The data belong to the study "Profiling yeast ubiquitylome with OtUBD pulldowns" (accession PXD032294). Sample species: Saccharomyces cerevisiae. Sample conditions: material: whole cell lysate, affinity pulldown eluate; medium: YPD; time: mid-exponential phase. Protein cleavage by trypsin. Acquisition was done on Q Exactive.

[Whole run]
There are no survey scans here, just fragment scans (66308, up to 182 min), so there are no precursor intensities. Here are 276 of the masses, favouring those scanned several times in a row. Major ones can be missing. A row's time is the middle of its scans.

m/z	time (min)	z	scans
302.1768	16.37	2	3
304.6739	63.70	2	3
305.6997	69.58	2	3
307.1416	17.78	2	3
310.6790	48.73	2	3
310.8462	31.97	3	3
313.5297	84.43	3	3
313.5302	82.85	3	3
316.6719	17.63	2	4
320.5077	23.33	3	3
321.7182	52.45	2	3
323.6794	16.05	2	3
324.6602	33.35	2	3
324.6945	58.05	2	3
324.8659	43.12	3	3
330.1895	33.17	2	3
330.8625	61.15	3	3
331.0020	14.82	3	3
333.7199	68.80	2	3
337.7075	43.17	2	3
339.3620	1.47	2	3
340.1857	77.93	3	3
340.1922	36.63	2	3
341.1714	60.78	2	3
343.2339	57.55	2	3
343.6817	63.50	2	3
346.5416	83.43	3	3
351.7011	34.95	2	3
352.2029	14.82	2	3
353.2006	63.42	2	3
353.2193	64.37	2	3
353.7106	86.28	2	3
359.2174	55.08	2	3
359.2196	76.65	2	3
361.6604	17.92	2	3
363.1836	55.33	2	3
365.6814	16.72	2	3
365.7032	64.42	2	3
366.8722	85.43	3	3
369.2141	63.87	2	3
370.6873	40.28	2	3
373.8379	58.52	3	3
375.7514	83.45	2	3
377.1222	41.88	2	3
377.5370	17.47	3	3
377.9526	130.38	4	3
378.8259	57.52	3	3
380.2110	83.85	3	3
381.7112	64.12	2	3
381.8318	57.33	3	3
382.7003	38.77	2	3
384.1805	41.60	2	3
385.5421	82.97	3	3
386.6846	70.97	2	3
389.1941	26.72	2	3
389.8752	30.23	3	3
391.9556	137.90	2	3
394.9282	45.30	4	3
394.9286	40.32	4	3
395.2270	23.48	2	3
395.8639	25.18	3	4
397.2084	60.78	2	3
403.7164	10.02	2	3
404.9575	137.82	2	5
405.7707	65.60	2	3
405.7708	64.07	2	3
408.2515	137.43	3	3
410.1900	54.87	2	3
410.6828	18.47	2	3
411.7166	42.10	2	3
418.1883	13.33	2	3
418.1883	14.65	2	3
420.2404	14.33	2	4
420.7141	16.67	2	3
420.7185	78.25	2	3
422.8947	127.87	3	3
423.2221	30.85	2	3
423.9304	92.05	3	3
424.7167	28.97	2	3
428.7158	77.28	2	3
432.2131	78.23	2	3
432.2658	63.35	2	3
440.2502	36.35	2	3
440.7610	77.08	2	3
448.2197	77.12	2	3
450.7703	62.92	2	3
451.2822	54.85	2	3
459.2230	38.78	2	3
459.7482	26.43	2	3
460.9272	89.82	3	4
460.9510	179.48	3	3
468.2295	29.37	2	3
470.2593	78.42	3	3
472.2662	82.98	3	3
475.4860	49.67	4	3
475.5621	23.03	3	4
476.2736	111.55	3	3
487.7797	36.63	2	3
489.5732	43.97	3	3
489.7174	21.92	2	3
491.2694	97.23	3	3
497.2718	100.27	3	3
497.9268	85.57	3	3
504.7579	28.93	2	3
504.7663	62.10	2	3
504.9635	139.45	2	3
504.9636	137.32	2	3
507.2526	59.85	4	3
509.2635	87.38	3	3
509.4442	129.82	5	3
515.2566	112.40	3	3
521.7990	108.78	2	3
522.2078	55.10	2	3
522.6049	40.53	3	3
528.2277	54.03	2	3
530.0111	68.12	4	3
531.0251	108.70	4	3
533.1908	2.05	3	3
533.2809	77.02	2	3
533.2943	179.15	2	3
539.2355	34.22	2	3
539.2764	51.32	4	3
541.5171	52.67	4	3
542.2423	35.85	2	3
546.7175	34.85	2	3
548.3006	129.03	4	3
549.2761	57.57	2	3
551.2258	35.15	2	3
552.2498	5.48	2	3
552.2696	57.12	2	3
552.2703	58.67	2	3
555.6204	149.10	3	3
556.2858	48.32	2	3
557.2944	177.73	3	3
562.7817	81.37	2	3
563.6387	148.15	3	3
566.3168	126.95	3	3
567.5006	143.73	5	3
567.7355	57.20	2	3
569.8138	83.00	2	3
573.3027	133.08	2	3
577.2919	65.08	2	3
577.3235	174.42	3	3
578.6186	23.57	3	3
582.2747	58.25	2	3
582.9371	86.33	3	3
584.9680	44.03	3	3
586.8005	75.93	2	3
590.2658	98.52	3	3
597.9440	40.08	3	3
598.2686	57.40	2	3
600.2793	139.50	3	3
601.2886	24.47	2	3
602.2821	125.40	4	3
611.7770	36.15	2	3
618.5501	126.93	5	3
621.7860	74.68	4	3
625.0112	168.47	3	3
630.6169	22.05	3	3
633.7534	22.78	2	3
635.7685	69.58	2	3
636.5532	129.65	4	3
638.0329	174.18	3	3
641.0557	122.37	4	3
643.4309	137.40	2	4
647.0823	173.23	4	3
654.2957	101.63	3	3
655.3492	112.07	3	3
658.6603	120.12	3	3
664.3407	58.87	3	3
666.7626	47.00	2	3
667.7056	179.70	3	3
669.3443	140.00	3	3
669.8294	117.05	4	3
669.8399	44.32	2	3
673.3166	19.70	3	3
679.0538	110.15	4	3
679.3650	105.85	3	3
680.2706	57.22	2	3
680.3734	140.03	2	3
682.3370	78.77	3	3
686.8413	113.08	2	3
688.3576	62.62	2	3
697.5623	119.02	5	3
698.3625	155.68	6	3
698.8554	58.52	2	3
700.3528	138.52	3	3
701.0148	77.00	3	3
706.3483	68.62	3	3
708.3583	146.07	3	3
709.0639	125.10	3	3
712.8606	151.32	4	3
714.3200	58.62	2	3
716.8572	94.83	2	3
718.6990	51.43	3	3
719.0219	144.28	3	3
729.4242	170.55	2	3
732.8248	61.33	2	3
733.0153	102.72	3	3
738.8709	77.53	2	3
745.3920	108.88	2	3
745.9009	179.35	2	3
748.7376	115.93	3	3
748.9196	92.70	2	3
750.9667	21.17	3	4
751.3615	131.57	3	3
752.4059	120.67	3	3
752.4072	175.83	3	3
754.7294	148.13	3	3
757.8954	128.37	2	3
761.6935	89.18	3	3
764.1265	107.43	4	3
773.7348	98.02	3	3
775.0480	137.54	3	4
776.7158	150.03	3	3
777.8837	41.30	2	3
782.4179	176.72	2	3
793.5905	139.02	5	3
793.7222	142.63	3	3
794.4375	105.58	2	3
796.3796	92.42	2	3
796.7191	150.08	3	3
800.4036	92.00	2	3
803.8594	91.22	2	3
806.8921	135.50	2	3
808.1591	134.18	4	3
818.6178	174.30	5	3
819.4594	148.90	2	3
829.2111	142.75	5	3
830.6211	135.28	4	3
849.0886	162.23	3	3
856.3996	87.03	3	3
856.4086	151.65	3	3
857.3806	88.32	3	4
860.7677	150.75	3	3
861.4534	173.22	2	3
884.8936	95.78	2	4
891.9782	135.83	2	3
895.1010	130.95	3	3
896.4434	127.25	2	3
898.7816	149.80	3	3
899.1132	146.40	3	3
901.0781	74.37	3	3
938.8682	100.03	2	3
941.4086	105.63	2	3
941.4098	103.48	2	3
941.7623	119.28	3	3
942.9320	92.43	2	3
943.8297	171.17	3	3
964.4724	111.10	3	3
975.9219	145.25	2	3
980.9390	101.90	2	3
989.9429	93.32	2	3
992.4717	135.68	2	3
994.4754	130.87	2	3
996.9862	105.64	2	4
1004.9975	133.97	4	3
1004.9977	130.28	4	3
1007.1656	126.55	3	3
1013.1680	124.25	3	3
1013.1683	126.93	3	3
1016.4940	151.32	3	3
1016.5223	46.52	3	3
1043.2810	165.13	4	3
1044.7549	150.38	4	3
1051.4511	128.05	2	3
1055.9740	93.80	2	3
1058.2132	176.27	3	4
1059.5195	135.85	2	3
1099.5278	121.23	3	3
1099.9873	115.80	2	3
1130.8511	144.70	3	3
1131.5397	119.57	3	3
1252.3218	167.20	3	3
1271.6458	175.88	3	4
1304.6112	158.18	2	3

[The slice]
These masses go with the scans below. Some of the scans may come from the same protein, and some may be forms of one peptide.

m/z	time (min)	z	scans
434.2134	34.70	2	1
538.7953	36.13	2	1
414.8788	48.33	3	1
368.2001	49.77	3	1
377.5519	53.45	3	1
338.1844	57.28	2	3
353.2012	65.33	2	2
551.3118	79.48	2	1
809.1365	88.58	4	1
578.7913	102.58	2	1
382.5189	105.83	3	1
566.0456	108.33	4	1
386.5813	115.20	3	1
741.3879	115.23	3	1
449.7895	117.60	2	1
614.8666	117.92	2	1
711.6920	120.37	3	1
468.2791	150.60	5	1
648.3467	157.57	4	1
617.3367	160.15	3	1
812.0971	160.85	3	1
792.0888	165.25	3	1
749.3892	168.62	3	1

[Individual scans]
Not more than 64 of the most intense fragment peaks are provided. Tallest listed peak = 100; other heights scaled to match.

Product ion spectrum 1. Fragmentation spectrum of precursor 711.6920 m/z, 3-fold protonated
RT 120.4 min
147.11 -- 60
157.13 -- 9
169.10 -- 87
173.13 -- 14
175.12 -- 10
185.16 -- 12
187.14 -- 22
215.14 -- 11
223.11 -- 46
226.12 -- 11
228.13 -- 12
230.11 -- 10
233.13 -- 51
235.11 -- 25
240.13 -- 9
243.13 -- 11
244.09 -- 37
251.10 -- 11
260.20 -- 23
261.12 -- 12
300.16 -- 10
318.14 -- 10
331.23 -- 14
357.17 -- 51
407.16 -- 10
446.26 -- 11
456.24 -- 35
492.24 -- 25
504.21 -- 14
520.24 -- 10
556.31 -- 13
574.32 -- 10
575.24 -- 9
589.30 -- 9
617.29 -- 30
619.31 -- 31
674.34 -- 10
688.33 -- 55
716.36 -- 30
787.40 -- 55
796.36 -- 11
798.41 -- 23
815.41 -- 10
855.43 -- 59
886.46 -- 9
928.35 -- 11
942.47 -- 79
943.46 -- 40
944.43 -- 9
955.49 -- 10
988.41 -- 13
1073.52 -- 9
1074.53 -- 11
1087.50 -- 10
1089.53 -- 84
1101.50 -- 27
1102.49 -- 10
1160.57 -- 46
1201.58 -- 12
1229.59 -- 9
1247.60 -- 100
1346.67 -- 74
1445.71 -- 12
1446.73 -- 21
Peak assignments: 147.11 -> y1 +K, 260.20 -> y2 +I, 331.23 -> y3 +A, 446.26 -> y4 +D, 574.32 -> y5 +Q, 798.41 -> y7 +SH, 855.43 -> y8 +G, 942.47 -> y9 +S, 1089.53 -> y10 +F, 1160.57 -> y11 +A, 1247.60 -> y12 +S, 1346.67 -> y13 +V, 169.10 -> b2 +AP, 575.24 -> b6, 688.33 -> b7 +L, 787.40 -> b8 +V, 886.46 -> b9 +V, 556.31 -> y5-H2O, 1229.59 -> y12-H2O, 955.49 -> b10-H2O, 215.14 -> internal EL-CO, 233.13 -> internal PY-CO, 235.11 -> internal FS, 243.13 -> internal EL, 244.09 -> internal QD, 261.12 -> internal PY, 300.16 -> internal GEL, 318.14 -> internal PYG, 357.17 -> internal GGEL, 407.16 -> internal YGGE, 504.21 -> internal PYGGE, 617.29 -> internal PYGGEL
Putative peptide: APYGGELVVSAFSGSHQDAIK (very strong)

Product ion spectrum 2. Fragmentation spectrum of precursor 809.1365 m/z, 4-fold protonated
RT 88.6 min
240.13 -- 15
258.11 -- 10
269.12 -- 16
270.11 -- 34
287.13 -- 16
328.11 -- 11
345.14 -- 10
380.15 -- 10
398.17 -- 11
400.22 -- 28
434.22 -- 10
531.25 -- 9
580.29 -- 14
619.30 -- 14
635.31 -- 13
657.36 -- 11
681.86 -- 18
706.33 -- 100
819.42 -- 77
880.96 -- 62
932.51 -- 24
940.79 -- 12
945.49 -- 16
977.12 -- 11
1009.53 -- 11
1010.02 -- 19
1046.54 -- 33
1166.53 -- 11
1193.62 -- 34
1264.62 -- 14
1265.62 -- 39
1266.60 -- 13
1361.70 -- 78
Peak assignments: 434.22 -> y4, 619.30 -> y6 +NA, 706.33 -> y7 +S, 819.42 -> y8 +I, 932.51 -> y9 +L, 1046.54 -> y10 +N, 1193.62 -> y11 +F, 1361.70 -> y13 +PA, 880.96 -> y17²⁺, 1009.53 -> y19²⁺ +EK, 270.11 -> b3-H2O, 398.17 -> b4-H2O, 258.11 -> internal QE, 269.12 -> internal ASQ-H2O, 287.13 -> internal ASQ, 345.14 -> internal SQE, 400.22 -> internal KPSS, 1010.02 -> y19²⁺ 13C
Putative peptide: EASQEDDNNNVEKPSSKPAFNLISNAGTEK (strong)

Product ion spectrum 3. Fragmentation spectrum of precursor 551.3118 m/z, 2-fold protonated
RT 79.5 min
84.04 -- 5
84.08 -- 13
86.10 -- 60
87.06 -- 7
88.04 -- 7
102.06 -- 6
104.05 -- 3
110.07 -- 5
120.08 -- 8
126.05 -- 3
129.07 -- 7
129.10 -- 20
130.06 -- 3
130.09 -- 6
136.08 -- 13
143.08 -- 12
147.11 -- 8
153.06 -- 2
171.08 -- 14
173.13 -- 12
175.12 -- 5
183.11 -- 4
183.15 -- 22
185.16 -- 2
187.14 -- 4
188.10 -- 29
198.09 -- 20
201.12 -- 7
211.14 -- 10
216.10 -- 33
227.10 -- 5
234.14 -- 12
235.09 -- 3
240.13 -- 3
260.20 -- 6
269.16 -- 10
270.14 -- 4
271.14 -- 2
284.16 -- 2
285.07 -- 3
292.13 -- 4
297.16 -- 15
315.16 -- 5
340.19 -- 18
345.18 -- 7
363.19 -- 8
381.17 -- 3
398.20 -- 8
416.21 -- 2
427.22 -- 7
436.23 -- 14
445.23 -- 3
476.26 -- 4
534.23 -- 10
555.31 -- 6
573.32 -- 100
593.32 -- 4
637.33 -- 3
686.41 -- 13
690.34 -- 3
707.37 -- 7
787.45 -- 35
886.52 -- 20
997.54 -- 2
Peak assignments: 147.11 -> y1 +K, 234.14 -> y2 +S, 363.19 -> y3 +E, 476.26 -> y4 +L, 573.32 -> y5 +P, 686.41 -> y6 +I, 787.45 -> y7 +T, 886.52 -> y8 +V, 216.10 -> b2 +NT, 315.16 -> b3 +V, 416.21 -> b4 +T, 129.10 -> y1-H2O, 130.09 -> y1-NH3, 345.18 -> y3-H2O, 555.31 -> y5-H2O, 198.09 -> b2-H2O, 297.16 -> b3-H2O, 398.20 -> b4-H2O, 87.06 -> a1, 188.10 -> a2, 173.13 -> internal TV-CO, 183.11 -> internal TV-H2O, 183.15 -> internal IP-CO, 201.12 -> internal TV, 211.14 -> internal IP, 340.19 -> internal PLE, 427.22 -> internal PLES, 84.04 -> immonium E-H2O, 84.08 -> immonium K-NH3, 86.10 -> immonium L/I, 102.06 -> immonium E
Putative peptide: NTVTIPLESK (very strong)

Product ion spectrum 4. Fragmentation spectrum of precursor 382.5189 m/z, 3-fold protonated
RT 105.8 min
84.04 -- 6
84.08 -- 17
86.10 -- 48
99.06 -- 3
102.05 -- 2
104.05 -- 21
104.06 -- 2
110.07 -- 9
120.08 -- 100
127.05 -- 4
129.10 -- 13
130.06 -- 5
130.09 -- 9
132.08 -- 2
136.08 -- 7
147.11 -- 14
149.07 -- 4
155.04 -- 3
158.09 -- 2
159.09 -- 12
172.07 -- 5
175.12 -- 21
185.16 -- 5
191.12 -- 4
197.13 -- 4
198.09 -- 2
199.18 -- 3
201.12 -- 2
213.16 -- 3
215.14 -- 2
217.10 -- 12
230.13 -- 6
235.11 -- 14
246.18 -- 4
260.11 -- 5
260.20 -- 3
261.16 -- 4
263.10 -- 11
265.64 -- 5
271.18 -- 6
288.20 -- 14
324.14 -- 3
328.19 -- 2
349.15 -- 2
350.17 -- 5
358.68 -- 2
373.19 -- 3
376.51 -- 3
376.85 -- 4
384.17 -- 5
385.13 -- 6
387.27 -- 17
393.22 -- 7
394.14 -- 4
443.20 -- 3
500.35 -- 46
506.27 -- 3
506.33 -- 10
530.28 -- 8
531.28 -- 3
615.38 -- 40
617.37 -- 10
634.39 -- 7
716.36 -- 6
Peak assignments: 175.12 -> y1 +R, 393.22 -> y3 +FA, 530.28 -> y4 +H, 265.64 -> y4²⁺, 716.36 -> y5 +W, 358.68 -> y5²⁺, 172.07 -> b2 +GN, 158.09 -> y1-NH3, 350.17 -> y5-NH3²⁺, 443.20 -> y6-NH3²⁺, 155.04 -> b2-NH3, 376.51 -> precursor-NH3³⁺, 110.07 -> immonium H, 120.08 -> immonium F, 159.09 -> immonium W, 376.85 -> precursor-NH3³⁺ 13C
Putative peptide: GNAWWHFAR isolated at M+1 (weak)

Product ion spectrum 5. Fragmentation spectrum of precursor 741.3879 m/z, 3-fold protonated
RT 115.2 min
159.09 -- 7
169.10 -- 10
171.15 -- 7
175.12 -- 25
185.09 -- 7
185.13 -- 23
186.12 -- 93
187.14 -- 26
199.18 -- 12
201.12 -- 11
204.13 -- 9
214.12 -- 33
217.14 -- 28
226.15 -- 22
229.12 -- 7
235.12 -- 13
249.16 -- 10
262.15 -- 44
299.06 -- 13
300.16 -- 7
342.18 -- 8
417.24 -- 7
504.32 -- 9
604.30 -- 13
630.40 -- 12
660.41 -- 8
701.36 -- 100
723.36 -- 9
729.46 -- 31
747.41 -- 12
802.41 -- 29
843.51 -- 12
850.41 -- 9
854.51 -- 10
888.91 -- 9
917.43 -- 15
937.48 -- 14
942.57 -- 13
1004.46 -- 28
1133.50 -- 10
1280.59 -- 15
Peak assignments: 175.12 -> y1 +R, 262.15 -> y2 +S, 604.30 -> y6, 701.36 -> y7 +P, 802.41 -> y8 +T, 917.43 -> y9 +D, 1004.46 -> y10 +S, 1133.50 -> y11 +E, 1280.59 -> y12 +F, 214.12 -> b2 +NV, 843.51 -> b8, 942.57 -> b9 +V, 342.18 -> y7-H2O²⁺, 186.12 -> a2, 201.12 -> internal ID-CO, 226.15 -> internal PK, 229.12 -> internal ID, 504.32 -> internal PPPLV, 630.40 -> internal PKPPPL
Putative peptide: NVPKPPPLVFESDTPGGIDSR (very strong)

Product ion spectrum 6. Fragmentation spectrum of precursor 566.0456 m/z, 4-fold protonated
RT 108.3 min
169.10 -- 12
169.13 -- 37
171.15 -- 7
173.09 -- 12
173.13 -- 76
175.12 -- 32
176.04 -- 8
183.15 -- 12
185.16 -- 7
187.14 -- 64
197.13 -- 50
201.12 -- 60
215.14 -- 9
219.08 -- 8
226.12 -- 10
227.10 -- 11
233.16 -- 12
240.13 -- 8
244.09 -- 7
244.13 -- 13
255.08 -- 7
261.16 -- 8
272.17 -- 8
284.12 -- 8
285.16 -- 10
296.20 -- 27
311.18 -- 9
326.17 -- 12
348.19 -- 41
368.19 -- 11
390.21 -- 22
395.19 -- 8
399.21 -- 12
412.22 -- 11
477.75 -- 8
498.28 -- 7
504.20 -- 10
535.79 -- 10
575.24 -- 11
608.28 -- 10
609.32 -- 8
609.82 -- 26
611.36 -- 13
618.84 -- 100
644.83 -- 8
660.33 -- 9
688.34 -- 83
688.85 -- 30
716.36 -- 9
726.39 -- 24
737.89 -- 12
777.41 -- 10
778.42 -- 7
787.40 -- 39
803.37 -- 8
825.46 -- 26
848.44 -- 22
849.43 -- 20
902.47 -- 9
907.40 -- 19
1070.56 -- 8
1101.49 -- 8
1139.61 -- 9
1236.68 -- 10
Compared with scan 1, the neutral mass is about 128.10 Da heavier. The peaks in common include that scan's b2, b6, b7 and b8. Moved by the same mass: that scan's y9 to 1070.56 (y10 here).
Peak assignments: 1070.56 -> y10, 535.79 -> y10²⁺, 609.32 -> y11²⁺ +F, 644.83 -> y12²⁺ +A, 737.89 -> y14²⁺ +VS, 169.10 -> b2 +AP, 575.24 -> b6, 688.34 -> b7 +L, 787.40 -> b8 +V, 778.42 -> y15-H2O²⁺
Putative peptide: APYGGELVVSAFSGSHQDAIKK (strong)

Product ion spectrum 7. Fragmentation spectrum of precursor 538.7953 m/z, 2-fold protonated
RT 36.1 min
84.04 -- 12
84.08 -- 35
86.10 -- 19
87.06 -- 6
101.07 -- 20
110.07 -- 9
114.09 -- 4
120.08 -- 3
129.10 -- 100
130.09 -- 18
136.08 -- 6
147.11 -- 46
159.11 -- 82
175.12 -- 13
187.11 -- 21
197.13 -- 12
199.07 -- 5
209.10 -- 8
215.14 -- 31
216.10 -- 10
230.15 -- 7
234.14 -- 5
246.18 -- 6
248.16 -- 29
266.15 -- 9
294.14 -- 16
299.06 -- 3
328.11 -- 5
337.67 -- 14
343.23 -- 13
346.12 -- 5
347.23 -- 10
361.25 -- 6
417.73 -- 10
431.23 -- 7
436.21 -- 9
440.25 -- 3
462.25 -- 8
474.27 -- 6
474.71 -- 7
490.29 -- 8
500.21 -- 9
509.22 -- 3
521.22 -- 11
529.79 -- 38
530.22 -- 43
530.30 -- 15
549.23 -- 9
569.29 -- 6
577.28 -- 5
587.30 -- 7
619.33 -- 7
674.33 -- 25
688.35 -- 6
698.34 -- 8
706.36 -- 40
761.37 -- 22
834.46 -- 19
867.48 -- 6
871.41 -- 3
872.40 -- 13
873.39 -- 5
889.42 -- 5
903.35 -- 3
Peak assignments: 147.11 -> y1 +K, 248.16 -> y2 +T, 361.25 -> y3 +I, 490.29 -> y4 +E, 619.33 -> y5 +E, 706.36 -> y6 +S, 834.46 -> y7 +K, 417.73 -> y7²⁺, 474.27 -> y8²⁺ +L, 587.30 -> b5, 129.10 -> y1-H2O, 130.09 -> y1-NH3, 230.15 -> y2-H2O, 688.35 -> y6-H2O, 440.25 -> b4-H2O, 569.29 -> b5-H2O, 698.34 -> b6-H2O, 215.14 -> a2, 343.23 -> a3, 529.79 -> precursor-H2O²⁺, 328.11 -> internal SEE-H2O, 346.12 -> internal SEE, 84.04 -> immonium E-H2O, 84.08 -> immonium K-NH3, 86.10 -> immonium L/I
Putative peptide: ELKSEEITK (very strong)

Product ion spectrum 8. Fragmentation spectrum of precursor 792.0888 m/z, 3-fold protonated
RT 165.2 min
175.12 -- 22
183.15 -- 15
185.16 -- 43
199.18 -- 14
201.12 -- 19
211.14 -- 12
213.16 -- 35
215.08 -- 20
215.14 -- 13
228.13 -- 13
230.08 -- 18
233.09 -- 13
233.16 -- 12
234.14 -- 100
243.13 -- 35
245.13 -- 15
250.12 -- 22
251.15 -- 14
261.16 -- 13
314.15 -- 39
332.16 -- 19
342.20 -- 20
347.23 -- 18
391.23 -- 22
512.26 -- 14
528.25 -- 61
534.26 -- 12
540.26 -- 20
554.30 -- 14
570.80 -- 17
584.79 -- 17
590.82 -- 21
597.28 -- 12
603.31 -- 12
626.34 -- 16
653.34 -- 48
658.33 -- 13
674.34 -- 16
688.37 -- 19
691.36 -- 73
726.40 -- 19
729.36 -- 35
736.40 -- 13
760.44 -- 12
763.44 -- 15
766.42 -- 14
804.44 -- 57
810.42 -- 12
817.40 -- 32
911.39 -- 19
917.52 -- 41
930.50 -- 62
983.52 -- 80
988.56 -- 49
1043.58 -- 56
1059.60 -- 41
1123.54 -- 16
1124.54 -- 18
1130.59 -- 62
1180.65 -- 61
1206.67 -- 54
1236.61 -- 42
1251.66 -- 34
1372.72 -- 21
Peak assignments: 234.14 -> y2 +SK, 691.36 -> y6, 804.44 -> y7 +L, 917.52 -> y8 +L, 988.56 -> y9 +A, 1059.60 -> y10 +A, 1206.67 -> y11 +F, 528.25 -> b9²⁺, 584.79 -> b10²⁺ +I, 658.33 -> b11²⁺ +F, 729.36 -> b13²⁺ +AA, 554.30 -> b5-H2O
Putative peptide: KNTIDTHMNIFAALLSQLESK (strong)

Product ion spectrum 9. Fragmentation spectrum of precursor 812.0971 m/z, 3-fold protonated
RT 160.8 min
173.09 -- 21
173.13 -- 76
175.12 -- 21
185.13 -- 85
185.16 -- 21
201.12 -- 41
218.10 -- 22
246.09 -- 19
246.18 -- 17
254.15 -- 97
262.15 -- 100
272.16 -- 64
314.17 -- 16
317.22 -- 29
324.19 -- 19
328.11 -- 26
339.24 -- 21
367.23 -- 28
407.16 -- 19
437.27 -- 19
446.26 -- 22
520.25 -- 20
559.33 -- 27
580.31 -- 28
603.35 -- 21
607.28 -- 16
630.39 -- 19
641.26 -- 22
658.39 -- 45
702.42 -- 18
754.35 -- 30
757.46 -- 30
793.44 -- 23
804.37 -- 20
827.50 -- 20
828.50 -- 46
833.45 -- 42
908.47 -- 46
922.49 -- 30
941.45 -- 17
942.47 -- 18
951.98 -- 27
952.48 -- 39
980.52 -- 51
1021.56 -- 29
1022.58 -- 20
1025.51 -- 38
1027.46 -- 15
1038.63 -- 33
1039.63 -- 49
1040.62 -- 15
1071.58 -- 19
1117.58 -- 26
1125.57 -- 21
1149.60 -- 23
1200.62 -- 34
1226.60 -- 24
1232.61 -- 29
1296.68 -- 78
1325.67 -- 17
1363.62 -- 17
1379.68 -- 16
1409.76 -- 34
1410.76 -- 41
Peak assignments: 246.18 -> y2 +VK, 317.22 -> y3 +A, 446.26 -> y4 +E, 630.39 -> y6 +AL, 793.44 -> y7 +Y, 922.49 -> y8 +E, 1021.56 -> y9 +V, 1149.60 -> y10 +Q, 1296.68 -> y11 +F, 1409.76 -> y12 +I, 908.47 -> y16²⁺, 951.98 -> y17²⁺ +S, 1125.57 -> y20²⁺ +SIF, 185.13 -> b2 +AL, 272.16 -> b3 +S, 254.15 -> b3-H2O, 367.23 -> b4-H2O, 314.17 -> internal ALE, 407.16 -> internal PDGH, 520.25 -> internal PDGHI, 952.48 -> y17²⁺ 13C, 1410.76 -> y12 13C
Putative peptide: ALSIFSPDGHIFQVEYALEAVK (very strong)

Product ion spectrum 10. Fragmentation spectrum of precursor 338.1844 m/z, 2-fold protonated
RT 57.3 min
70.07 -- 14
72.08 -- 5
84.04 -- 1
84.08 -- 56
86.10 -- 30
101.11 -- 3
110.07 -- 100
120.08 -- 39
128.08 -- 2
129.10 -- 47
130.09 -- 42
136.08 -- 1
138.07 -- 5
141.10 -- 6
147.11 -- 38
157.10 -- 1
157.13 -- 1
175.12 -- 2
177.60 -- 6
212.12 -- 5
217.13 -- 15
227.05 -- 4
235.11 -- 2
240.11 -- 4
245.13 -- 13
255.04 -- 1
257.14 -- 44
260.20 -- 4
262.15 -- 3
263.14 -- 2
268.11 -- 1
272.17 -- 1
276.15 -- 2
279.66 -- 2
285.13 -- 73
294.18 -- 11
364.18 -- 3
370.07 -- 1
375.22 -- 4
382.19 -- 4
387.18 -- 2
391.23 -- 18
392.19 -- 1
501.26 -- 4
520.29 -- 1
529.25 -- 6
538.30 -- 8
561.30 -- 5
Peak assignments: -
Putative peptide: not identified

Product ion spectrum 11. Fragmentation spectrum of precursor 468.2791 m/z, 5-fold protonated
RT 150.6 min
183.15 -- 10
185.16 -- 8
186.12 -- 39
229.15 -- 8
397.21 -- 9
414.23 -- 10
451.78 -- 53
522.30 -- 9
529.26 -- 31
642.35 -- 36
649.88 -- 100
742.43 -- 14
Peak assignments: 451.78 -> y7²⁺, 649.88 -> y11²⁺, 742.43 -> y13²⁺ +GK, 414.23 -> b4, 529.26 -> b5 +D, 642.35 -> b6 +L, 397.21 -> b4-NH3, 186.12 -> internal GK
Putative peptide: AKVDDLVLGKPLADLRPLFTR (strong)

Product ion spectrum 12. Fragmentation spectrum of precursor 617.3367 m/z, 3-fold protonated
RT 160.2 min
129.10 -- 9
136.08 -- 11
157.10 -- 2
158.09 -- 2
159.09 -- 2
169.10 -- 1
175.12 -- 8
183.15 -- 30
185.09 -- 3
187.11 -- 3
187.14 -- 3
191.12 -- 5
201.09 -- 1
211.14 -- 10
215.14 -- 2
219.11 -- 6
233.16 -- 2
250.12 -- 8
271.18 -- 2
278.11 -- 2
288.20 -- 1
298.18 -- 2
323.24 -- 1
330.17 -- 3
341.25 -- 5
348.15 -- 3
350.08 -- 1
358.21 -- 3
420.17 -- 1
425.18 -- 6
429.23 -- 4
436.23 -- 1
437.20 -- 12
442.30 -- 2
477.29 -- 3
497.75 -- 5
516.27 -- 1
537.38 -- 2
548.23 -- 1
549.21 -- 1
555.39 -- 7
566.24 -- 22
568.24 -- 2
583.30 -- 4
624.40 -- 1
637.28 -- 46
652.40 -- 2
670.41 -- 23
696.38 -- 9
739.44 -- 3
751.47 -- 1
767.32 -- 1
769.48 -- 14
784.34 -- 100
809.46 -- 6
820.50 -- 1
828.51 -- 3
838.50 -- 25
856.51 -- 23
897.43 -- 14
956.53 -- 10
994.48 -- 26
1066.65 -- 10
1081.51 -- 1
Peak assignments: 175.12 -> y1 +R, 288.20 -> y2 +I, 437.20 -> y3 +C[Methylthio], 566.24 -> y4 +E, 637.28 -> y5 +A, 784.34 -> y6 +F, 897.43 -> y7 +I, 994.48 -> y8 +P, 497.75 -> y8²⁺, 1081.51 -> y9 +S, 341.25 -> b3 +KLV, 442.30 -> b4 +T, 555.39 -> b5 +I, 670.41 -> b6 +D, 769.48 -> b7 +V, 856.51 -> b8 +S, 477.29 -> b9²⁺ +P, 1066.65 -> b10 +I, 158.09 -> y1-NH3, 271.18 -> y2-NH3, 420.17 -> y3-NH3, 548.23 -> y4-H2O, 549.21 -> y4-NH3, 767.32 -> y6-NH3, 323.24 -> b3-H2O, 537.38 -> b5-H2O, 652.40 -> b6-H2O, 751.47 -> b7-H2O, 838.50 -> b8-H2O, 828.51 -> a8, 157.10 -> internal SP-CO, 169.10 -> internal VS-H2O, 183.15 -> internal PI-CO, 185.09 -> internal SP, 187.11 -> internal VS, 187.14 -> internal TI-CO, 191.12 -> internal FA-CO, 201.09 -> internal AE, 211.14 -> internal PI, 215.14 -> internal TI, 219.11 -> internal FA, 298.18 -> internal SPI, 330.17 -> internal TID, 348.15 -> internal FAE, 350.08 -> internal AEC[Methylthio], 358.21 -> internal PIF, 429.23 -> internal VTID
Putative peptide: KLVTIDVSPIFAEC[Methylthio]IR (very strong)

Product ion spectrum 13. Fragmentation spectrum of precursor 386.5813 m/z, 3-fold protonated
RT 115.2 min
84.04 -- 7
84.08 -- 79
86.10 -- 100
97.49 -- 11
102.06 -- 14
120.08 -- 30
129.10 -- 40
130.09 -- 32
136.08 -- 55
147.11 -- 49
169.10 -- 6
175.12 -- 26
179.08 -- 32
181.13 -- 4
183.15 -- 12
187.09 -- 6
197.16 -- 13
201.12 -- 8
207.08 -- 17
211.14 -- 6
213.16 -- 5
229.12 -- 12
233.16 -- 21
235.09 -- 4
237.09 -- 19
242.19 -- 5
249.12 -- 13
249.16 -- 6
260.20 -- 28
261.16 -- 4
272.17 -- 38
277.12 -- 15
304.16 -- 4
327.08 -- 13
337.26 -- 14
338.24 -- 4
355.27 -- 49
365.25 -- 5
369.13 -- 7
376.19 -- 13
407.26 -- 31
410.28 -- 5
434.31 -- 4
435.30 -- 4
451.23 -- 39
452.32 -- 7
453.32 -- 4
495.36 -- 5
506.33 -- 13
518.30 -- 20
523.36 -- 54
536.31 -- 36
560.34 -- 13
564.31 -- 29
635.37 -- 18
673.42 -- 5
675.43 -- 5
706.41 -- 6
Peak assignments: 147.11 -> y1 +K, 260.20 -> y2 +I, 407.26 -> y3 +F, 536.31 -> y4 +E, 635.37 -> y5 +V, 706.41 -> y6 +A, 242.19 -> b2 +KL, 355.27 -> b3 +L, 452.32 -> b4 +P, 523.36 -> b5 +A, 129.10 -> y1-H2O, 130.09 -> y1-NH3, 518.30 -> y4-H2O, 337.26 -> b3-H2O, 338.24 -> b3-NH3, 434.31 -> b4-H2O, 435.30 -> b4-NH3, 506.33 -> b5-NH3, 495.36 -> a5, 169.10 -> internal PA, 183.15 -> internal LP-CO, 201.12 -> internal VE-CO, 211.14 -> internal LP, 229.12 -> internal VE, 233.16 -> internal FI-CO, 249.12 -> internal EF-CO, 261.16 -> internal FI, 277.12 -> internal EF, 376.19 -> internal VEF, 84.04 -> immonium E-H2O, 84.08 -> immonium K-NH3, 86.10 -> immonium L/I, 102.06 -> immonium E, 120.08 -> immonium F
Putative peptide: KLLPAVEFIK (very strong)

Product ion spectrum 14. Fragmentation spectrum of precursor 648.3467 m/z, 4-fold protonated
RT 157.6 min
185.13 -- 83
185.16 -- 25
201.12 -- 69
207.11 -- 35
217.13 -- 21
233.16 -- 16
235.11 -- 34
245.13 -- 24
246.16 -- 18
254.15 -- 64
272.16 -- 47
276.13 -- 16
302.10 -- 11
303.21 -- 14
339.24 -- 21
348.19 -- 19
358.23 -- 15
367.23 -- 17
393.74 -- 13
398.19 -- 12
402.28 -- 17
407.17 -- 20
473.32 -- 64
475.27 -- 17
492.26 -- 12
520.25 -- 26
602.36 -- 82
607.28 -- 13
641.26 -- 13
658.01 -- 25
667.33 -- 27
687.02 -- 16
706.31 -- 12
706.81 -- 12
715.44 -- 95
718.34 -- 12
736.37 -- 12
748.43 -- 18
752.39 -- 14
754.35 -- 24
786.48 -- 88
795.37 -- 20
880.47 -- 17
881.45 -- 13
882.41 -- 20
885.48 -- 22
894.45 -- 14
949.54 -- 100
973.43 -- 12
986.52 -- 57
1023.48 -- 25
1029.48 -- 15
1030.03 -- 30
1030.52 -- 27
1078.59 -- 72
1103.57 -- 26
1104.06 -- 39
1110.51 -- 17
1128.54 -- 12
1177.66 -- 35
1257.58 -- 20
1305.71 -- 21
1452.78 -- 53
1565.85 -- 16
Relative to scan 9, this peptide measures about 156.09 Da heavier. The peaks in common include scan 9's b2 and b3. Shifted by that mass: scan 9's y2 to 402.28 (y3 here), y4 to 602.36 (y5 here), y6 to 786.48 (y7 here), y7 to 949.54 (y8 here), y8 to 1078.59 (y9 here).
Peak assignments: 303.21 -> y2 +KR, 402.28 -> y3 +V, 473.32 -> y4 +A, 602.36 -> y5 +E, 715.44 -> y6 +L, 358.23 -> y6²⁺, 786.48 -> y7 +A, 393.74 -> y7²⁺, 949.54 -> y8 +Y, 475.27 -> y8²⁺, 1078.59 -> y9 +E, 1177.66 -> y10 +V, 1305.71 -> y11 +Q, 1452.78 -> y12 +F, 1565.85 -> y13 +I, 880.47 -> y15²⁺ +GH, 986.52 -> y17²⁺ +PD, 658.01 -> y17³⁺, 1030.03 -> y18²⁺ +S, 687.02 -> y18³⁺, 1103.57 -> y19²⁺ +F, 185.13 -> b2 +AL, 272.16 -> b3 +S, 254.15 -> b3-H2O, 367.23 -> b4-H2O, 201.12 -> internal LS, 207.11 -> internal FS-CO, 235.11 -> internal FS, 276.13 -> internal FQ, 348.19 -> internal SIF, 407.17 -> internal PDGH, 520.25 -> internal PDGHI, 1104.06 -> y19²⁺ 13C
Putative peptide: ALSIFSPDGHIFQVEYALEAVKR (very strong)

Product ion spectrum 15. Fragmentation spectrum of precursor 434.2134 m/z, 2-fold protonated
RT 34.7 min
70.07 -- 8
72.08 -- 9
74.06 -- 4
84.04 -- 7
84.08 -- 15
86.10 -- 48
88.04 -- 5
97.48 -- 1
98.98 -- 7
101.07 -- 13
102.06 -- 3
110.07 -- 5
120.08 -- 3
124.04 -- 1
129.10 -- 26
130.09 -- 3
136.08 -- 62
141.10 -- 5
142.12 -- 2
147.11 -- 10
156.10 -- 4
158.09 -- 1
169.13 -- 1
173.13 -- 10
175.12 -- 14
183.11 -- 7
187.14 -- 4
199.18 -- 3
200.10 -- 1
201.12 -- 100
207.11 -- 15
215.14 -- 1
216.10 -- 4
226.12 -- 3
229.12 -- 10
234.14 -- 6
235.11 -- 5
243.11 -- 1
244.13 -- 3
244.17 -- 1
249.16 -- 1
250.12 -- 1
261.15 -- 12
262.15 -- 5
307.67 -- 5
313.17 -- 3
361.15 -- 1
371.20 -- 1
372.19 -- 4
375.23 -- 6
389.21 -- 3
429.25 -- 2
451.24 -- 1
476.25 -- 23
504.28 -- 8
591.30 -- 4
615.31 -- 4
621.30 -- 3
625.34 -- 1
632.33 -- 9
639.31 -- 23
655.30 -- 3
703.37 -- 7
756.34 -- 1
Peak assignments: 147.11 -> y1 +K, 261.15 -> y2 +N, 389.21 -> y3 +Q, 476.25 -> y4 +S, 639.31 -> y5 +Y, 229.12 -> b2 +DL, 129.10 -> y1-H2O, 130.09 -> y1-NH3, 244.13 -> y2-NH3, 371.20 -> y3-H2O, 372.19 -> y3-NH3, 621.30 -> y5-H2O, 88.04 -> a1, 201.12 -> a2, 216.10 -> internal SQ, 243.11 -> internal QN, 84.04 -> immonium Q-NH3, 84.08 -> immonium K-NH3, 86.10 -> immonium L/I, 101.07 -> immonium Q, 136.08 -> immonium Y
Putative peptide: DLYSQNK (very strong)

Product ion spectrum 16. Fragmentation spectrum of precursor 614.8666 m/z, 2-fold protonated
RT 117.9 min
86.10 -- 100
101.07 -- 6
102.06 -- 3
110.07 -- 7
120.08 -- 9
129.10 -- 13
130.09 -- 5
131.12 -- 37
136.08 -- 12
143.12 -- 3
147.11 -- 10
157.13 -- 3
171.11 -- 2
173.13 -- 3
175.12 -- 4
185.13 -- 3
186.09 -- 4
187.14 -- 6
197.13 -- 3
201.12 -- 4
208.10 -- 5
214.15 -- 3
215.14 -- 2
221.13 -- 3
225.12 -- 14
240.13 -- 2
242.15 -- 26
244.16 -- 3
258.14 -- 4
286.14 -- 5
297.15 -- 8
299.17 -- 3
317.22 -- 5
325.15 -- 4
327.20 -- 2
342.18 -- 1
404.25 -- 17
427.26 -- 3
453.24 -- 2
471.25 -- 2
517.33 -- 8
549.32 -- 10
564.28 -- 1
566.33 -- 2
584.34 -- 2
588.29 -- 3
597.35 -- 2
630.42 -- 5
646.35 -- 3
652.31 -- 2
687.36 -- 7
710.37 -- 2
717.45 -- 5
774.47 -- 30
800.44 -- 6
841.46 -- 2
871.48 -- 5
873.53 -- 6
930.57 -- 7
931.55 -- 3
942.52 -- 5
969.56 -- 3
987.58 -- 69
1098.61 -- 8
Peak assignments: 147.11 -> y1 +K, 317.22 -> y3 +GI, 404.25 -> y4 +S, 517.33 -> y5 +I, 630.42 -> y6 +L, 717.45 -> y7 +S, 774.47 -> y8 +G, 873.53 -> y9 +V, 930.57 -> y10 +G, 987.58 -> y11 +G, 242.15 -> b2 +LQ, 299.17 -> b3 +G, 129.10 -> y1-H2O, 130.09 -> y1-NH3, 969.56 -> y11-H2O, 1098.61 -> y12-NH3, 549.32 -> y12-H2O²⁺, 225.12 -> b2-NH3, 214.15 -> a2, 143.12 -> internal GI-CO, 171.11 -> internal GI, 173.13 -> internal SL-CO, 186.09 -> internal QG, 201.12 -> internal SL, 240.13 -> internal GSL-H2O, 258.14 -> internal GSL, 342.18 -> internal QGGV, 86.10 -> immonium L/I, 101.07 -> immonium Q
Putative peptide: LQGGVGSLISGIK (very strong)

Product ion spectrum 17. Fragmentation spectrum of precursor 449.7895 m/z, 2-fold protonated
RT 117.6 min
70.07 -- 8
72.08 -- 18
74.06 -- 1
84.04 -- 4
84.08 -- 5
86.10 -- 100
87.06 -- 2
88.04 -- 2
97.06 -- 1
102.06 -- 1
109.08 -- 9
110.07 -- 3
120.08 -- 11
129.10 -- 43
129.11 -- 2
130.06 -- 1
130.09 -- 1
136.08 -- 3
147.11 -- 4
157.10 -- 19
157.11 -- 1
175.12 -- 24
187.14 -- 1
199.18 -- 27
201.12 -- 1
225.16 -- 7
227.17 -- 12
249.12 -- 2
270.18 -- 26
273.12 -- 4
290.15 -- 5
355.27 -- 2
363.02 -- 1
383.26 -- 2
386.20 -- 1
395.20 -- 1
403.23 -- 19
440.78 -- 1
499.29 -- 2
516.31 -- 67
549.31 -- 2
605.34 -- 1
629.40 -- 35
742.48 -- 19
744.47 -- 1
Peak assignments: 175.12 -> y1 +R, 290.15 -> y2 +D, 403.23 -> y3 +L, 516.31 -> y4 +I, 629.40 -> y5 +I, 742.48 -> y6 +L, 157.10 -> b2 +GV, 270.18 -> b3 +L, 383.26 -> b4 +I, 157.11 -> y1-H2O, 273.12 -> y2-NH3, 386.20 -> y3-NH3, 499.29 -> y4-NH3, 129.10 -> a2, 355.27 -> a4, 440.78 -> precursor-H2O²⁺, 199.18 -> internal LI-CO, 227.17 -> internal LI, 72.08 -> immonium V, 86.10 -> immonium L/I, 88.04 -> immonium D, 129.11 -> immonium R
Putative peptide: GVLIILDR (very strong)

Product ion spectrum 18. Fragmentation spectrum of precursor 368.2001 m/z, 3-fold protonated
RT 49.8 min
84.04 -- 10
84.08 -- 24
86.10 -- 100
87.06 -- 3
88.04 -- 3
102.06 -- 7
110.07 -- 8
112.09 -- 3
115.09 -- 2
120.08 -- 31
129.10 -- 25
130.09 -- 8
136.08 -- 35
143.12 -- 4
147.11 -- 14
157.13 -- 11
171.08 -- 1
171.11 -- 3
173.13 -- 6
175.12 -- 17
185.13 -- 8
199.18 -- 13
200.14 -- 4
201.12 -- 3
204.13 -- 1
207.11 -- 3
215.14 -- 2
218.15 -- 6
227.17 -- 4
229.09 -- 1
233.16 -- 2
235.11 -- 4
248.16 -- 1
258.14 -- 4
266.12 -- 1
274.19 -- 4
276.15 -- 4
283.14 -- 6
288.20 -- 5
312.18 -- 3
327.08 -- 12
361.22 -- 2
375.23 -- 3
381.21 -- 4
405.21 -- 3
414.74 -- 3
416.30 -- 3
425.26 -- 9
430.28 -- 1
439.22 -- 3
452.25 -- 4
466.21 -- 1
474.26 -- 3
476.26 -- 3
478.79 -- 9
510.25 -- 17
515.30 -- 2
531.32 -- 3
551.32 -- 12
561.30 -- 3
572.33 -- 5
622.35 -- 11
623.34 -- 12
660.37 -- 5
Peak assignments: 175.12 -> y1 +R, 288.20 -> y2 +L, 416.30 -> y3 +K, 531.32 -> y4 +D, 660.37 -> y5 +E, 200.14 -> y3-NH3²⁺, 84.04 -> immonium E-H2O, 84.08 -> immonium K-NH3, 86.10 -> immonium L/I, 87.06 -> immonium N, 88.04 -> immonium D, 102.06 -> immonium E, 112.09 -> immonium R-NH3
Putative peptide: TNNLEDKLR (very strong)
Probable co-eluting peptide: LAVAYAK, charge 2, m/z 368.22; its peaks: 147.11 -> y1, 185.13 -> b2, 218.15 -> y2, 381.21 -> y3, 452.25 -> y4, 551.32 -> y5, 622.35 -> y6

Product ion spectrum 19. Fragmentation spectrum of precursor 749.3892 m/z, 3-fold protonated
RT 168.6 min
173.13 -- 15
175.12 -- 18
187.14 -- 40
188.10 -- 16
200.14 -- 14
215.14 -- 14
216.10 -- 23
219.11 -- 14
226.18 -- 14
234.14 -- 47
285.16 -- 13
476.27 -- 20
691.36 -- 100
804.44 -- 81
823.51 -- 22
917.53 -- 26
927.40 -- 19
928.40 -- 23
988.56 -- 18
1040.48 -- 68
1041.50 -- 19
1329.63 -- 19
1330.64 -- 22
Relative to scan 8, this peptide measures about 128.10 Da lighter. Shared peaks include scan 8's y2, y6, y7, y8 and y9.
Peak assignments: 234.14 -> y2 +SK, 476.27 -> y4 +LE, 691.36 -> y6 +SQ, 804.44 -> y7 +L, 917.53 -> y8 +L, 988.56 -> y9 +A, 216.10 -> b2 +NT, 927.40 -> b8, 1040.48 -> b9 +I, 1329.63 -> b12 +FAA, 188.10 -> a2, 187.14 -> internal TI-CO, 215.14 -> internal TI, 219.11 -> internal FA, 1330.64 -> b12 13C
Putative peptide: NTIDTHMNIFAALLSQLESK (strong)

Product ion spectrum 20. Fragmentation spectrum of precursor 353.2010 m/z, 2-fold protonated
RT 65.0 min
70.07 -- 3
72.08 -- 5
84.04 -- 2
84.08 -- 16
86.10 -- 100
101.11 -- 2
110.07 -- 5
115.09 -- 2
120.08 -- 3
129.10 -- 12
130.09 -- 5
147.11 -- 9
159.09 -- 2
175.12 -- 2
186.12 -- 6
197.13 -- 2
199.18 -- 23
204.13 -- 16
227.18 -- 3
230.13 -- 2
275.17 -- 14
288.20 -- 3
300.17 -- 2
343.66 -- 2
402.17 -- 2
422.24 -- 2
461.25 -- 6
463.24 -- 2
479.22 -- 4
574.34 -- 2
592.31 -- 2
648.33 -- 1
Peak assignments: -
Putative peptide: unidentified

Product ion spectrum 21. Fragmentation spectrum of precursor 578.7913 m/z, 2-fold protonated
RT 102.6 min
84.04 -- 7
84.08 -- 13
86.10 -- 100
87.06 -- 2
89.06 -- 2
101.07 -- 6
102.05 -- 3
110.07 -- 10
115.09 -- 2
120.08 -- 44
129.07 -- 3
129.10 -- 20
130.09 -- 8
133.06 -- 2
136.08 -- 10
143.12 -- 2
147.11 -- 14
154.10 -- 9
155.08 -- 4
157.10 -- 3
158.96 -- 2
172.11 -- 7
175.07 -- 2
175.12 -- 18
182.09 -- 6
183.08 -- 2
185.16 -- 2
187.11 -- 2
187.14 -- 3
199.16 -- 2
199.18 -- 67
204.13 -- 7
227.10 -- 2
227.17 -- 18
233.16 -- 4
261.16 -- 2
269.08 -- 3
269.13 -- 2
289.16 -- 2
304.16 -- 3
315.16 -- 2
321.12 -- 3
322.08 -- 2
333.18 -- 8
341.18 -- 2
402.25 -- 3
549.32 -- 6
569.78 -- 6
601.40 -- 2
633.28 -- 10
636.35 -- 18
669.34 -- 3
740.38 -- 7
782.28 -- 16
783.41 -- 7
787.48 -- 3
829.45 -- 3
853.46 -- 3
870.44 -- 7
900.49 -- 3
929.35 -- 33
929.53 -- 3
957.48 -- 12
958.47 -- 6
Peak assignments: 175.12 -> y1 +R, 289.16 -> y2 +N, 402.25 -> y3 +L, 549.32 -> y4 +F, 636.35 -> y5 +S, 783.41 -> y6 +F, 870.44 -> y7 +S, 957.48 -> y8 +S, 182.09 -> b2-H2O, 183.08 -> b2-NH3, 269.13 -> b3-H2O, 101.07 -> a1, 172.11 -> a2, 569.78 -> precursor-H2O²⁺, 175.07 -> internal SS, 233.16 -> internal FL-CO, 261.16 -> internal FL, 84.04 -> immonium Q-NH3, 86.10 -> immonium L/I, 87.06 -> immonium N, 120.08 -> immonium F
Putative peptide: QASSFSFLNR (very strong)

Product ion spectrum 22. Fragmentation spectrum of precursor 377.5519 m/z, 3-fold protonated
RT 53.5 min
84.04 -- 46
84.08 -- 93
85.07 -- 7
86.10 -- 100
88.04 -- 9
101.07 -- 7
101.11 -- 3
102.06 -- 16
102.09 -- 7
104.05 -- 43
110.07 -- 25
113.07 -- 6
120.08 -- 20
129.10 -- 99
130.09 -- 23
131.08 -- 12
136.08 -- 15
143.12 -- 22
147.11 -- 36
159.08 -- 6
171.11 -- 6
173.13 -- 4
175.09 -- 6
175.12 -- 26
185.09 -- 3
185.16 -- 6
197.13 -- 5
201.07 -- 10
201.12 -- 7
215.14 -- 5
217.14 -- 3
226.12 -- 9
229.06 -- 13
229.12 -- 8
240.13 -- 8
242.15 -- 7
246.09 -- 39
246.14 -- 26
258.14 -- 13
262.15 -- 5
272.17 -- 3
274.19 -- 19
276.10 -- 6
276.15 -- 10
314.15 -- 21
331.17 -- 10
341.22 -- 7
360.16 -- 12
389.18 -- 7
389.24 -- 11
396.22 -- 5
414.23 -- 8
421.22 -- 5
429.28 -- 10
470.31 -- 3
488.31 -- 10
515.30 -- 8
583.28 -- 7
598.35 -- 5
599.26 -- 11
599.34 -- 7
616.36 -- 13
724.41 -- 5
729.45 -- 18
Peak assignments: 147.11 -> y1 +K, 276.15 -> y2 +E, 488.31 -> y4 +VL, 616.36 -> y5 +Q, 729.45 -> y6 +I, 429.28 -> y7²⁺ +K, 515.30 -> y9²⁺ +GD, 159.08 -> b2 +TG, 258.14 -> b5²⁺ +DKI, 129.10 -> y1-H2O, 130.09 -> y1-NH3, 599.34 -> y5-NH3, 131.08 -> a2, 341.22 -> internal IQV, 414.23 -> internal GDKI, 84.04 -> immonium E-H2O, 84.08 -> immonium K-NH3, 86.10 -> immonium L/I, 88.04 -> immonium D, 101.07 -> immonium Q, 101.11 -> immonium K, 102.06 -> immonium E
Putative peptide: TGDKIQVLEK (very strong)

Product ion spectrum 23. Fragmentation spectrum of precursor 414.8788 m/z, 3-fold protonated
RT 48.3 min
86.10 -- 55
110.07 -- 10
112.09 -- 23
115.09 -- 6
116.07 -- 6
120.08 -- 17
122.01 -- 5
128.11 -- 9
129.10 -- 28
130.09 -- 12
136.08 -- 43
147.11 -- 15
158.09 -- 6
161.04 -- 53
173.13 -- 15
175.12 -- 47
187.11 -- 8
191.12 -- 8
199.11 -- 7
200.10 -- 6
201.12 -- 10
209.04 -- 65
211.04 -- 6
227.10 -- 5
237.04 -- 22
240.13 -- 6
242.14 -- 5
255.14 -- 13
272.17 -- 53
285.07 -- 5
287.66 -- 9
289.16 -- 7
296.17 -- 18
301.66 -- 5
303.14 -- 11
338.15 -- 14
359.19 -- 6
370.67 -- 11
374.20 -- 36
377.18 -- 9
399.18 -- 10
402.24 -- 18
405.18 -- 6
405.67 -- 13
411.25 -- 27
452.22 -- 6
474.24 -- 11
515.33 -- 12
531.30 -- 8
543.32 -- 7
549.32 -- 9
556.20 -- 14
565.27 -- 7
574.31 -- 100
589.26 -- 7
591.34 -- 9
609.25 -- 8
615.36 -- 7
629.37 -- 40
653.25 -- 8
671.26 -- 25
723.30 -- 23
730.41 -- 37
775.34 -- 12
Peak assignments: 175.12 -> y1 +R, 474.24 -> y4 +GNQ, 589.26 -> y5 +D, 775.34 -> y6 +W, 452.22 -> y7²⁺ +K, 565.27 -> y9²⁺ +PE, 377.18 -> y9³⁺, 158.09 -> y1-NH3, 86.10 -> immonium L/I, 112.09 -> immonium R-NH3
Putative peptide: LPEKWDGNQR (strong)

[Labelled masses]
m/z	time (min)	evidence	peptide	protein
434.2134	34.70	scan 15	DLYSQNK	PRS1
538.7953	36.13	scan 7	ELKSEEITK	LEU9
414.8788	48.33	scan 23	LPEKWDGNQR	LSB1
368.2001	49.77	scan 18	TNNLEDKLR	SLY1
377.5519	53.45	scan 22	TGDKIQVLEK	LSB1
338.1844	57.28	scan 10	unknown	-
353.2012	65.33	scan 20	unknown	-
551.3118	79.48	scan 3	NTVTIPLESK	SLY1
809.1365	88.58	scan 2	EASQEDDNNNVEKPSSKPAFNLISNAGTEK	NUP2
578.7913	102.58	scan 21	QASSFSFLNR	NUP2
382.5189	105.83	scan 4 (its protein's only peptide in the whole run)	GNAWWHFAR isolated at M+1 (uncertain)	MSB3, if the peptide is right (rests on one peptide)
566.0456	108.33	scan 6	APYGGELVVSAFSGSHQDAIKK	LEU9
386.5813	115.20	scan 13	KLLPAVEFIK	RSC9
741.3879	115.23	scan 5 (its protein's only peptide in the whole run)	NVPKPPPLVFESDTPGGIDSR	TFC1 (rests on one peptide)
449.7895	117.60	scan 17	GVLIILDR	SLY1
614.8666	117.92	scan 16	LQGGVGSLISGIK	SLY1
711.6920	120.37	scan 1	APYGGELVVSAFSGSHQDAIK	LEU9
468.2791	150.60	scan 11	AKVDDLVLGKPLADLRPLFTR	NUP2
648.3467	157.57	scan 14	ALSIFSPDGHIFQVEYALEAVKR	PRE6
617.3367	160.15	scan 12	KLVTIDVSPIFAEC[Methylthio]IR	PRS1
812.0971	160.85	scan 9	ALSIFSPDGHIFQVEYALEAVK	PRE6
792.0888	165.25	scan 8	KNTIDTHMNIFAALLSQLESK	SLY1
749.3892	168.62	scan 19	NTIDTHMNIFAALLSQLESK	SLY1

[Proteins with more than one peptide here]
- Scans 1, 6 and 7: 3 peptides of 2-isopropylmalate synthase 2, mitochondrial (LEU9, Q12166). These scans cover residues 353-374 and 455-463 of its 604 residues.
- Scans 2, 11 and 21: 3 peptides of Nucleoporin NUP2 (NUP2, P32499). These scans cover residues 63-72, 102-122 and 397-426 of its 720 residues.
- Scans 3, 8, 16, 17, 18 and 19: 6 peptides of Protein SLY1 (SLY1, P22213). These scans cover residues 259-266, 293-302, 394-414, 444-452 and 535-547 of its 666 residues.
- Scans 9 and 14: 2 peptides of Proteasome subunit alpha type-4 (PRE6, P40303). These scans cover residues 7-29 of its 254 residues.
- Scans 12 and 15: 2 peptides of Ribose-phosphate pyrophosphokinase 1 (PRS1, P32895). These scans cover residues 201-207 and 394-409 of its 427 residues.
- Scans 22 and 23: 2 peptides of LAS seventeen-binding protein 1 (LSB1, P53281). These scans cover residues 38-47 and 76-85 of its 241 residues.